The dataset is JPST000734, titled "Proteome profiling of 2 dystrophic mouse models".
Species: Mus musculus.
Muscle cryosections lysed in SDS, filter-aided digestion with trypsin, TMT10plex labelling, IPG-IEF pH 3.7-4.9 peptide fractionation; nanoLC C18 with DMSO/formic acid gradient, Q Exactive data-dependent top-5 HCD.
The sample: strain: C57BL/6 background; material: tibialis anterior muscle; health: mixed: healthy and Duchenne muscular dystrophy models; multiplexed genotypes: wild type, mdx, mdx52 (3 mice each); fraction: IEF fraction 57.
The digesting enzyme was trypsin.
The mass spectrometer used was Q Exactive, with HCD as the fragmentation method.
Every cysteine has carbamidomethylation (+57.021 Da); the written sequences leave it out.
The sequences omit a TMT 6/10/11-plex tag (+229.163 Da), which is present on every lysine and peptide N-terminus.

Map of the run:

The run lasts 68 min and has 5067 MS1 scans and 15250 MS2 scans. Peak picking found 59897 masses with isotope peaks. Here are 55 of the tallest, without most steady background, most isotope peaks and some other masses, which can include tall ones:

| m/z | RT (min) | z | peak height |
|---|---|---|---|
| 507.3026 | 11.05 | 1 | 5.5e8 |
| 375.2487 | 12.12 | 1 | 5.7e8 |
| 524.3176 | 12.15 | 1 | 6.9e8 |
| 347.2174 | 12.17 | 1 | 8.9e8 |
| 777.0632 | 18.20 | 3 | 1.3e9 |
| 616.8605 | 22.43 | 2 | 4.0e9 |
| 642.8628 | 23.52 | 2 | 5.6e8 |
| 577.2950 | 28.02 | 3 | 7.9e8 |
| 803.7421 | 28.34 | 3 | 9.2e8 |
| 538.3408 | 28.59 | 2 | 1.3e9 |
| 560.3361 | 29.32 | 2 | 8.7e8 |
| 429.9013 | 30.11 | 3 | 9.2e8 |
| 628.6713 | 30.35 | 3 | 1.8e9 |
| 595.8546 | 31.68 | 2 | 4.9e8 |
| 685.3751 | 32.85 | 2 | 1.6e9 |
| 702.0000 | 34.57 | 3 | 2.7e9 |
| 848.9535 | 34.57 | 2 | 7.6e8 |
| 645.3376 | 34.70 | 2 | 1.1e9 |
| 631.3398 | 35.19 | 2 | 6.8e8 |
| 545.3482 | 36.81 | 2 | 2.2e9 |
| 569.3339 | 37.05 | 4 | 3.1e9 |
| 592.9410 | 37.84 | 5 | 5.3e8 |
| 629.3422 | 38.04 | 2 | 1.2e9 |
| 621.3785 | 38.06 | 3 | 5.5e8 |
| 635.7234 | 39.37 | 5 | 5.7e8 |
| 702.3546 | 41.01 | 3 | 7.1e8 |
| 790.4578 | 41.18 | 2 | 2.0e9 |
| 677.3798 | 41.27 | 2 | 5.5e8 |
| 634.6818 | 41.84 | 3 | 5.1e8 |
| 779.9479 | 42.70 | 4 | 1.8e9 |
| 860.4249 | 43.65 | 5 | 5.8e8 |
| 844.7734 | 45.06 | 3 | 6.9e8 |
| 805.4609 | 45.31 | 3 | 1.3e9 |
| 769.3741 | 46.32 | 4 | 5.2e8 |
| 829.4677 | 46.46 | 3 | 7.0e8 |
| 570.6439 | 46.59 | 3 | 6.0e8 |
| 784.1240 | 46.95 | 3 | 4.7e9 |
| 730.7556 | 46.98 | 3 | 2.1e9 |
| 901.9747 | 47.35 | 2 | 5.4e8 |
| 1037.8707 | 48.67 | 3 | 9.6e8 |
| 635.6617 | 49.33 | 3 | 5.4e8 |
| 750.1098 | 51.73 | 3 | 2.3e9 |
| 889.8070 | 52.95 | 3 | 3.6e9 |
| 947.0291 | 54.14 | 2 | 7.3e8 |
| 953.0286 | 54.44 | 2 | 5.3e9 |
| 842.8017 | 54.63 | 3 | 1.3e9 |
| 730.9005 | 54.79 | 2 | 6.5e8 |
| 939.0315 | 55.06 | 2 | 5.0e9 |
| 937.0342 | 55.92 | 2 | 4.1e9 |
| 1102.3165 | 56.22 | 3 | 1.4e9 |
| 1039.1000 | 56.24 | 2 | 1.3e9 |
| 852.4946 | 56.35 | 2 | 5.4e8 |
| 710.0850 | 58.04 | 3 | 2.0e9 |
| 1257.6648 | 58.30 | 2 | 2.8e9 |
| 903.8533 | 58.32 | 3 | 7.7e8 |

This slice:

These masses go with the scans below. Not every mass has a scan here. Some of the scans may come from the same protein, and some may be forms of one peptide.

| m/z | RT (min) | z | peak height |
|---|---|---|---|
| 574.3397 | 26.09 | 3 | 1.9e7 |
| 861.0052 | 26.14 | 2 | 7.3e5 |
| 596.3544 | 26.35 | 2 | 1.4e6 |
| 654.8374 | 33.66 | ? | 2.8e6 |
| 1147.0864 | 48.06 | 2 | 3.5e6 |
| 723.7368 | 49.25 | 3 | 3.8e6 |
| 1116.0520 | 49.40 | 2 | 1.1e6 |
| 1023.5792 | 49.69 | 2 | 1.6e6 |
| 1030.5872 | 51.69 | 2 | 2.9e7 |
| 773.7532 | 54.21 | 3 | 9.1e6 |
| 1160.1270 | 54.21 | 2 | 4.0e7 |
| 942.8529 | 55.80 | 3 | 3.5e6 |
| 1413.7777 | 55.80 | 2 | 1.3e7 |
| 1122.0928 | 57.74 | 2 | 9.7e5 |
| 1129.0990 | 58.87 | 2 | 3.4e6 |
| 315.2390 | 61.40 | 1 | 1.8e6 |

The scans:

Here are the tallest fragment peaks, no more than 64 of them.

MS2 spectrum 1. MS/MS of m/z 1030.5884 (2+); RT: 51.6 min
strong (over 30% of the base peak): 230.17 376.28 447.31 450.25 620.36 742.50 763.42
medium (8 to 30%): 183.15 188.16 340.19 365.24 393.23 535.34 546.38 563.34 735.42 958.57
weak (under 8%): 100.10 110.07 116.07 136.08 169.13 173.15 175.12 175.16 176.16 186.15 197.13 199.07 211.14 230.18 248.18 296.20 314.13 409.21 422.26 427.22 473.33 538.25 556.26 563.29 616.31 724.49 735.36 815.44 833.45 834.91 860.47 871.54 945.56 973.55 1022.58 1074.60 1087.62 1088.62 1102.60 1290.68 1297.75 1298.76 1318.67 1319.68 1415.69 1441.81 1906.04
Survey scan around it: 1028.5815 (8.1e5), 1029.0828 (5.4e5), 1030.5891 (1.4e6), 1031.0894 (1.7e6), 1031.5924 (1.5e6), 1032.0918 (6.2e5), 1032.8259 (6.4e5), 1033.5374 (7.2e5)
Best candidate: YGIGE[Methyl]PLESEPVVAK (0.90)
Protein: Titin (Ttn, A2ASS6)
Matched peaks: {"cleaved tag": 230.17, "b4": 620.36, "b2": 450.25, "y1": 376.28, "y2": 447.31, "y5": 742.50, "b5": 763.42, "b1": 393.23, "b3": 563.34, "a3": 535.34, "a5": 735.42, "y3": 546.38, "a1": 365.24, "PLE internal": 340.19, "y7": 958.57, "PL-CO internal": 183.15, "y10 isotope": 1298.76, "PV-CO internal": 169.13, "y10": 1297.75, "PV internal": 197.13, "b8": 1102.60, "PL internal": 211.14, "b10 isotope": 1319.68, "b7": 973.55, "b10": 1318.67, "a7": 945.56, "Y immonium": 136.08, "PLESE internal": 556.26, "PLES internal": 427.22, "b6": 860.47, "y6": 871.54, "PVV internal": 296.20, "y8 isotope": 1088.62, "y8": 1087.62, "a10": 1290.68, "a2": 422.26, "a8": 1074.60, "SEP internal": 314.13}

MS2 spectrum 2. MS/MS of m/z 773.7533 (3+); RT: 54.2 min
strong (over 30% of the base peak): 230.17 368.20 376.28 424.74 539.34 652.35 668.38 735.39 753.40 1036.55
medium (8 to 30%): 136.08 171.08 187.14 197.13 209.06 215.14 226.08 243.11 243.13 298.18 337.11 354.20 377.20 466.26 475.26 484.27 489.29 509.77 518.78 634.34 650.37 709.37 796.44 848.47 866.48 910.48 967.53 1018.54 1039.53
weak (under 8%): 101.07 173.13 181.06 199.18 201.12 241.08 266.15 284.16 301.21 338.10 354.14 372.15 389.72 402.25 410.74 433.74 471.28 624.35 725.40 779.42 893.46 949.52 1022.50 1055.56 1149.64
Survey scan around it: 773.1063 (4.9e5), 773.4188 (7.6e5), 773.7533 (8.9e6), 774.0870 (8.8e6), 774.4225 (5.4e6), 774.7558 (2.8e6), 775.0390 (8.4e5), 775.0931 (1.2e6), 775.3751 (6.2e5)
Best candidate: ATSYTITSLIENQEYK (0.99)
Protein: Titin (Ttn, A2ASS6)
Matched peaks: {"b5": 753.40, "y2": 539.34, "y1": 376.28, "b5-H2O": 735.39, "cleaved tag": 230.17, "y3": 668.38, "b4": 652.35, "b8-H2O": 1036.55, "b6": 866.48, "b3": 489.29, "Y immonium": 136.08, "TI internal": 215.14, "y5": 910.48, "y3-H2O": 650.37, "TI-CO internal": 187.14, "b6-H2O": 848.47, "TI-H2O internal": 197.13, "NQ internal": 243.11, "b7": 967.53, "IE internal": 243.13, "y4": 796.44, "b4-H2O": 634.34, "y6": 1039.53, "a4": 624.35, "y4-NH3": 779.42, "b1": 301.21, "y6-NH3": 1022.50, "b2": 402.25, "b3-H2O": 471.28, "b9-H2O": 1149.64, "y4-H2O²⁺": 389.72, "SL internal": 201.12, "SL-CO internal": 173.13, "b7-H2O": 949.52, "ENQ internal": 372.15, "ENQ-H2O internal": 354.14, "a5": 725.40, "y5-NH3": 893.46, "Q immonium": 101.07}

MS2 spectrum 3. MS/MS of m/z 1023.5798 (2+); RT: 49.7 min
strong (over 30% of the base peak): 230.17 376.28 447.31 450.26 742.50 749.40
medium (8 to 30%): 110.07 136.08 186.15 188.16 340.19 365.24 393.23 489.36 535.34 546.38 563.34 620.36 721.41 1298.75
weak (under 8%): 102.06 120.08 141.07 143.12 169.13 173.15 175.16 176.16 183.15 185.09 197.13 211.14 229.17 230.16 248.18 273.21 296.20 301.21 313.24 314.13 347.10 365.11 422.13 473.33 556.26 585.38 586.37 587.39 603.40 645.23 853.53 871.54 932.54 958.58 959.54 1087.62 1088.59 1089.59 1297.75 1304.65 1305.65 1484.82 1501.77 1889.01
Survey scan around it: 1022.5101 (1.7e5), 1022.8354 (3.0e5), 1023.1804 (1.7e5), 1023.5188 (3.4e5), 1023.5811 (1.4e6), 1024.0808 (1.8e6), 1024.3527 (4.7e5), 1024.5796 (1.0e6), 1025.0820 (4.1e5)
Relative to scan 1, this peptide measures about 14.02 Da lighter. The peaks in common include that scan's y1, y2, y3, y5, y6, y7, y8 and y10. Shifted by that mass: scan 1's b5 to 749.40, b7 to 959.54, b8 to 1088.59, b10 to 1304.65.
Best candidate: YGIGEPLESEPVVAK (0.99)
Protein: Titin (Ttn, A2ASS6)
Matched peaks: {"cleaved tag": 230.17, "y1": 376.28, "b5": 749.40, "b2": 450.26, "y2": 447.31, "y5": 742.50, "y3": 546.38, "b1": 393.23, "b3": 563.34, "b4": 620.36, "a5": 721.41, "a3": 535.34, "Y immonium": 136.08, "a1": 365.24, "y10 isotope": 1298.75, "EPL internal": 340.19, "y10": 1297.75, "E immonium": 102.06, "PL internal": 211.14, "b7": 959.54, "y7": 958.58, "PL-CO internal": 183.15, "PLESE internal": 556.26, "PV-CO internal": 169.13, "y8": 1087.62, "y6": 871.54, "PV internal": 197.13, "b10": 1304.65, "PVV internal": 296.20, "y6-H2O": 853.53, "b8": 1088.59, "SEP internal": 314.13}

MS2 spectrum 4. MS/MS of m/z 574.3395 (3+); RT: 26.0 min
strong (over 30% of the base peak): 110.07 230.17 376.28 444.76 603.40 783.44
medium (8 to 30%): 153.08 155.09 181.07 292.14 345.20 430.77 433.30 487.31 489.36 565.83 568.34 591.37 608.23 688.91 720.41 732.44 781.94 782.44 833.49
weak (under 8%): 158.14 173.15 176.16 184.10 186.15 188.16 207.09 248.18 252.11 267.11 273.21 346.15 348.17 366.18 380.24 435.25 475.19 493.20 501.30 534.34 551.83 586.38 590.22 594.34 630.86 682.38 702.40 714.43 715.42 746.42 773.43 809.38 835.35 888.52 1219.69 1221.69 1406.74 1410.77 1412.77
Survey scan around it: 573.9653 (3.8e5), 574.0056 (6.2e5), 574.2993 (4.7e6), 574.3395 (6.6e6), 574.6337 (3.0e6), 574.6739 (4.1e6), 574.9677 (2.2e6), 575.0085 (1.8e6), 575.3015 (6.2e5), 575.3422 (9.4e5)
Best candidate: DGKELEGTGK (0.99)
Protein: Titin (Ttn, A2ASS6)
Matched peaks: {"cleaved tag": 230.17, "y1": 376.28, "b4²⁺": 444.76, "y4": 591.37, "b1": 345.20, "y9²⁺": 688.91, "y2": 433.30, "b6²⁺": 565.83, "y6": 833.49, "y5": 720.41, "precursor-H2O³⁺": 568.34, "b5²⁺": 501.30, "y3": 534.34, "b3²⁺": 380.24, "b7²⁺": 594.34, "y5-H2O": 702.40, "b4": 888.52}

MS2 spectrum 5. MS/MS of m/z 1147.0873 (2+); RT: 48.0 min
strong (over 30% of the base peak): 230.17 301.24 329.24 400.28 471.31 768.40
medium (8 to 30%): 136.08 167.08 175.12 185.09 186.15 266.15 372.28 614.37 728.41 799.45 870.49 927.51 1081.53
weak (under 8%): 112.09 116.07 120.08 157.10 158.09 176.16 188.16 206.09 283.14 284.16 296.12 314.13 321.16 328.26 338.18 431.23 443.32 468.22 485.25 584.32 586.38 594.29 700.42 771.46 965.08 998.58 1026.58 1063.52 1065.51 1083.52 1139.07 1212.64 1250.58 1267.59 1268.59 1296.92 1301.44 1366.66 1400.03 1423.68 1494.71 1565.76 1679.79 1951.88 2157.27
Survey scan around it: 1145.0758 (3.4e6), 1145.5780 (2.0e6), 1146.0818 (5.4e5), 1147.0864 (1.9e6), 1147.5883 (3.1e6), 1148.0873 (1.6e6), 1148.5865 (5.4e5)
Best candidate: VAAE[Methyl]NAAGVGEPSEPSVFYR (0.90)
Protein: Titin (Ttn, A2ASS6)
Matched peaks: {"cleaved tag": 230.17, "b2": 400.28, "b1": 329.24, "b3": 471.31, "a1": 301.24, "y6": 768.40, "b5": 728.41, "y9": 1081.53, "b4": 614.37, "b6": 799.45, "y1": 175.12, "b7": 870.49, "b8": 927.51, "a2": 372.28, "PS-H2O internal": 167.08, "PSV-H2O internal": 266.15, "PS internal": 185.09, "Y immonium": 136.08, "b9": 1026.58, "a3": 443.32, "y13": 1423.68, "y11 isotope": 1268.59, "y11": 1267.59, "F immonium": 120.08, "EPS-H2O internal": 296.12, "b11": 1212.64, "y14": 1494.71, "a5": 700.42, "y4": 584.32, "y3": 485.25, "a9": 998.58, "a4": 586.38, "PSV internal": 284.16, "PSVF internal": 431.23, "EPS internal": 314.13, "y1-NH3": 158.09, "y2-NH3": 321.16, "y15": 1565.76, "y2": 338.18, "y9-H2O": 1063.52, "R-NH3 immonium": 112.09, "PSVFY internal": 594.29, "a6": 771.46, "y3-NH3": 468.22, "y16": 1679.79, "GV internal": 157.10, "y12": 1366.66}

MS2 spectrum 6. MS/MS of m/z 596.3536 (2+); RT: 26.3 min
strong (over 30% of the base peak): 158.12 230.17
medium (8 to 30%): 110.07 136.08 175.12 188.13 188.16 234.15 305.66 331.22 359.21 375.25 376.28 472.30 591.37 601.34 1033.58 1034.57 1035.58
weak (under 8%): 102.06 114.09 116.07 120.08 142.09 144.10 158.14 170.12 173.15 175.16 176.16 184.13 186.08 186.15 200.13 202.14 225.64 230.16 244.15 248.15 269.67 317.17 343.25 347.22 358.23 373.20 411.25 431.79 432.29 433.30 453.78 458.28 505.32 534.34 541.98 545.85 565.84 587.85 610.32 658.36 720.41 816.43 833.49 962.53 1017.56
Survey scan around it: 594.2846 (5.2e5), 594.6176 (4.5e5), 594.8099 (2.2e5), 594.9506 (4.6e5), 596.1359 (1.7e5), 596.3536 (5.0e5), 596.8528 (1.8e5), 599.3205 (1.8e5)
Against scan 4, this peptide measures about 529.30 Da lighter. Recurring here: that scan's y1, y2, y3, y4, y5 and y6. Shifted by that mass: scan 4's b4 to 359.21 (b1 here).
Best candidate: ELEGTGK (0.99)
Protein: Titin (Ttn, A2ASS6)
Matched peaks: {"cleaved tag": 230.17, "y1": 376.28, "b1": 359.21, "y4": 591.37, "a1": 331.22, "b2": 472.30, "b3": 601.34, "y2": 433.30, "y6": 833.49, "y5": 720.41, "E immonium": 102.06, "y3": 534.34, "b4": 658.36, "b6": 816.43}

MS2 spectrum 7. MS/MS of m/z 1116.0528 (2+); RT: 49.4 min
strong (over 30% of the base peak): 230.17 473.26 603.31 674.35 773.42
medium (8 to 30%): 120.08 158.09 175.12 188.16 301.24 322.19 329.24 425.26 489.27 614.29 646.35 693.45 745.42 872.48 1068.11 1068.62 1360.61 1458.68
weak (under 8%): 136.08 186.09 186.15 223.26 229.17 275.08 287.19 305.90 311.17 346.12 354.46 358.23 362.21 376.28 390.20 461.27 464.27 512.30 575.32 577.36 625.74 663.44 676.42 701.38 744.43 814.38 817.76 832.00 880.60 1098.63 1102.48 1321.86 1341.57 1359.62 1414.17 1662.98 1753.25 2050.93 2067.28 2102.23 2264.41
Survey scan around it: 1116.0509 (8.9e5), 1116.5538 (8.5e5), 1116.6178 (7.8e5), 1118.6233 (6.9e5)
Best candidate: VCNAVVSGLSSGQEYQ[Deamidated]FR (0.98)
Protein: Titin (Ttn, A2ASS6)
Matched peaks: {"cleaved tag": 230.17, "b4": 674.35, "b5": 773.42, "b3": 603.31, "y2": 322.19, "a1": 301.24, "y1": 175.12, "b2": 489.27, "b1": 329.24, "F immonium": 120.08, "a4": 646.35, "a5": 745.42, "y1-NH3": 158.09, "y4": 614.29, "b6": 872.48, "y13": 1458.68, "a2": 461.27, "CN internal": 275.08, "y12": 1359.62, "a3": 575.32, "CNA internal": 346.12, "Y immonium": 136.08, "NA internal": 186.09, "y9": 1102.48}

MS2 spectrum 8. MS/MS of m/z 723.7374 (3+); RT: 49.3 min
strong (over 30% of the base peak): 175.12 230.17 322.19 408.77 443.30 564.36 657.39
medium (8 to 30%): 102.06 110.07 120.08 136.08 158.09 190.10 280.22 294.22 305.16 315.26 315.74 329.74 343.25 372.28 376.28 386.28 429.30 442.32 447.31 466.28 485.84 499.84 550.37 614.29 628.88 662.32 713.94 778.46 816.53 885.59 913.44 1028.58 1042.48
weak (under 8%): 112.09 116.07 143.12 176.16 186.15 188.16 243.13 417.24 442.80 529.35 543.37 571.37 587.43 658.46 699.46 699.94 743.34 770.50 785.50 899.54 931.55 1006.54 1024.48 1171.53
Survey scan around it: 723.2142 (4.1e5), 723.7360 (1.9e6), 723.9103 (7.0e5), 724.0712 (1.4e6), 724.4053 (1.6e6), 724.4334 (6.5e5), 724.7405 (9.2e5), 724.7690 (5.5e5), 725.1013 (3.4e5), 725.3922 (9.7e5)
Best candidate: KALNLEEGIEYEFR (0.99)
Protein: Titin (Ttn, A2ASS6)
Matched peaks: {"cleaved tag": 230.17, "b4²⁺": 443.30, "y2": 322.19, "y1": 175.12, "b8²⁺": 657.39, "b6²⁺": 564.36, "F immonium": 120.08, "b3²⁺": 386.28, "b2²⁺": 329.74, "b5²⁺": 499.84, "y7": 913.44, "b7²⁺": 628.88, "Y immonium": 136.08, "y4": 614.29, "y1-NH3": 158.09, "b1²⁺": 294.22, "y2-NH3": 305.16, "b10²⁺": 778.46, "y8": 1042.48, "E immonium": 102.06, "b4": 885.59, "b9²⁺": 713.94, "b1": 587.43, "y9": 1171.53, "y5": 743.34, "b2": 658.46, "R-NH3 immonium": 112.09, "y8-H2O": 1024.48, "LE internal": 243.13}

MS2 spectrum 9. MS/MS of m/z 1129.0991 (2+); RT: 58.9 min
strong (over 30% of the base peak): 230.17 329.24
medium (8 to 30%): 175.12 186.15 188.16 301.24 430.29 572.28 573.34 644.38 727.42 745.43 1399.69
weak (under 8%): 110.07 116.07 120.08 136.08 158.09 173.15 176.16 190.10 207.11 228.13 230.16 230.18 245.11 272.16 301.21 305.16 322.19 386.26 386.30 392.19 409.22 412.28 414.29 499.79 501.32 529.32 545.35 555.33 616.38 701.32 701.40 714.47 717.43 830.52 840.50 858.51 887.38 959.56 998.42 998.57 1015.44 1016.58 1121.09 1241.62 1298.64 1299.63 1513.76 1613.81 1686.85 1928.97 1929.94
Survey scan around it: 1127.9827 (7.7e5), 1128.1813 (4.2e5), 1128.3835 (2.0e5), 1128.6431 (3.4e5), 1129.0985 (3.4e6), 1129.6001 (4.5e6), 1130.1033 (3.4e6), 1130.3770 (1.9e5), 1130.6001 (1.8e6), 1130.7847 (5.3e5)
Best candidate: VTE[Methyl]ATITGLIQGEEYSFR (0.90)
Protein: Titin (Ttn, A2ASS6)
Matched peaks: {"cleaved tag": 230.17, "b1": 329.24, "b2": 430.29, "a1": 301.24, "b4": 644.38, "b3": 573.34, "b5": 745.43, "y1": 175.12, "b5-H2O": 727.42, "y4": 572.28, "y12": 1399.69, "y5": 701.32, "b6-H2O": 840.50, "b6": 858.51, "a3": 545.35, "F immonium": 120.08, "b2-H2O": 412.28, "b8": 1016.58, "b3-H2O": 555.33, "y1-NH3": 158.09, "b7": 959.56, "a4": 616.38, "y8": 1015.44, "y2-NH3": 305.16, "y7": 887.38, "b8-H2O": 998.57, "y11": 1298.64, "y8-NH3": 998.42, "Y immonium": 136.08, "y17": 1928.97, "ITG internal": 272.16, "TE[Methyl] internal": 245.11, "y2": 322.19, "y3-NH3": 392.19, "a5": 717.43, "y3": 409.22, "y10": 1241.62, "a6": 830.52, "y14": 1613.81}

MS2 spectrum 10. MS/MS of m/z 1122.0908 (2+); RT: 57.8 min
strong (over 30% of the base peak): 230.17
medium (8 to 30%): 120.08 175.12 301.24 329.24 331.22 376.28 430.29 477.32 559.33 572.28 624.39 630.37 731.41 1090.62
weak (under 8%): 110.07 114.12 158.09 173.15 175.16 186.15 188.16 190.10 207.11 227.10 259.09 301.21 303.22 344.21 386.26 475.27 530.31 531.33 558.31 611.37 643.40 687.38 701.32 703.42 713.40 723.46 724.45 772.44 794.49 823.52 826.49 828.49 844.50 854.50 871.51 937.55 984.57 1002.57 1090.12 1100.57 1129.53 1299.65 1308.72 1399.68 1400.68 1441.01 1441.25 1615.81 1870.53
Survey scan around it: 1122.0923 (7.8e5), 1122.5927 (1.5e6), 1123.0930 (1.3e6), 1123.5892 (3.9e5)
Compared with scan 9, this peptide measures about 14.02 Da lighter. The peaks in common include that scan's b1, b2, y1, y4, y5 and y12. Shifted by that mass: that scan's b3 to 559.33, b4 to 630.37, b5 to 731.41, b6 to 844.50, b8 to 1002.57.
Best candidate: VTEATITGLIQGEEYSFR (0.99)
Protein: Titin (Ttn, A2ASS6)
Matched peaks: {"cleaved tag": 230.17, "a1": 301.24, "b1": 329.24, "b3": 559.33, "b4": 630.37, "y4": 572.28, "F immonium": 120.08, "b5": 731.41, "b2": 430.29, "y1": 175.12, "b5-H2O": 713.40, "b6-H2O": 826.49, "y5": 701.32, "a3": 531.33, "y1-NH3": 158.09, "b6": 844.50, "y12": 1399.68, "b8": 1002.57, "a5": 703.42}

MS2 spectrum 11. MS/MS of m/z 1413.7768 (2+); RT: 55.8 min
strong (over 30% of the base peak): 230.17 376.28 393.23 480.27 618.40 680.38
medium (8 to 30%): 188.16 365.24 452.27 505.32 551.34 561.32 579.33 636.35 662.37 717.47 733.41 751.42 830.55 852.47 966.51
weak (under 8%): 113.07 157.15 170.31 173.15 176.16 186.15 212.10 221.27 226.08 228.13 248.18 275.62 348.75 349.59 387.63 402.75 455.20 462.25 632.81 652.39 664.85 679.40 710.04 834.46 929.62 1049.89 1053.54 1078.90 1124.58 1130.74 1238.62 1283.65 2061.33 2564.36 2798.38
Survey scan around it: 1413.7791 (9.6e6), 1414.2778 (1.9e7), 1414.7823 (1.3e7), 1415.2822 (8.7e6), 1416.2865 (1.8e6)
Best candidate: YSVTATNSAGTATENLSVIVLEK (0.99)
Protein: Titin (Ttn, A2ASS6)
Matched peaks: {"cleaved tag": 230.17, "b2": 480.27, "y1": 376.28, "y3": 618.40, "b4": 680.38, "b1": 393.23, "b3": 579.33, "y4": 717.47, "y2": 505.32, "a1": 365.24, "b5": 751.42, "a3": 551.34, "y5": 830.55, "b7": 966.51, "b6": 852.47, "a2": 452.27, "b4-H2O": 662.37, "b5-H2O": 733.41, "b3-H2O": 561.32, "b2-H2O": 462.25, "b8": 1053.54, "b6-H2O": 834.46, "NL internal": 228.13, "a4": 652.39, "y6": 929.62, "b9": 1124.58}

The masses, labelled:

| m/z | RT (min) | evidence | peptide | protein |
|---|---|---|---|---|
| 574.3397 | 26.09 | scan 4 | DGKELEGTGK | Ttn |
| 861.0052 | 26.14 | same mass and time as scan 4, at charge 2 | DGKELEGTGK | Ttn |
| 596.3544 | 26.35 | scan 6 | ELEGTGK | Ttn |
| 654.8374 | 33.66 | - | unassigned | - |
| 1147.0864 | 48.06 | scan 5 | VAAE[Methyl]NAAGVGEPSEPSVFYR | Ttn |
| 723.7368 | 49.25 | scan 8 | KALNLEEGIEYEFR | Ttn |
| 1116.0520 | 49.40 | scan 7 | VCNAVVSGLSSGQEYQ[Deamidated]FR | Ttn |
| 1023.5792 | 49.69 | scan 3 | YGIGEPLESEPVVAK | Ttn |
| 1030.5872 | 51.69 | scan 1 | YGIGE[Methyl]PLESEPVVAK | Ttn |
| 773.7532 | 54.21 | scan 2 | ATSYTITSLIENQEYK | Ttn |
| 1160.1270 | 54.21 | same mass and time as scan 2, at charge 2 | ATSYTITSLIENQEYK | Ttn |
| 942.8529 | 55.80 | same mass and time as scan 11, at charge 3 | YSVTATNSAGTATENLSVIVLEK | Ttn |
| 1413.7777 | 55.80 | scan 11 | YSVTATNSAGTATENLSVIVLEK | Ttn |
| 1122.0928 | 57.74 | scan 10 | VTEATITGLIQGEEYSFR | Ttn |
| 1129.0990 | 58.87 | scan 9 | VTE[Methyl]ATITGLIQGEEYSFR | Ttn |
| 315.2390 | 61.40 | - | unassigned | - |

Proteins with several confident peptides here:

- Scans 1, 2, 3, 4, 5, 6, 7, 8, 9, 10 and 11: 9 peptides of Titin (Ttn, A2ASS6). These scans cover residues 23287-23296, 23602-23617, 23892-23909, 25272-25285, 26056-26073, 26171-26193, 26765-26784 and 28835-28849 of its 35213 residues.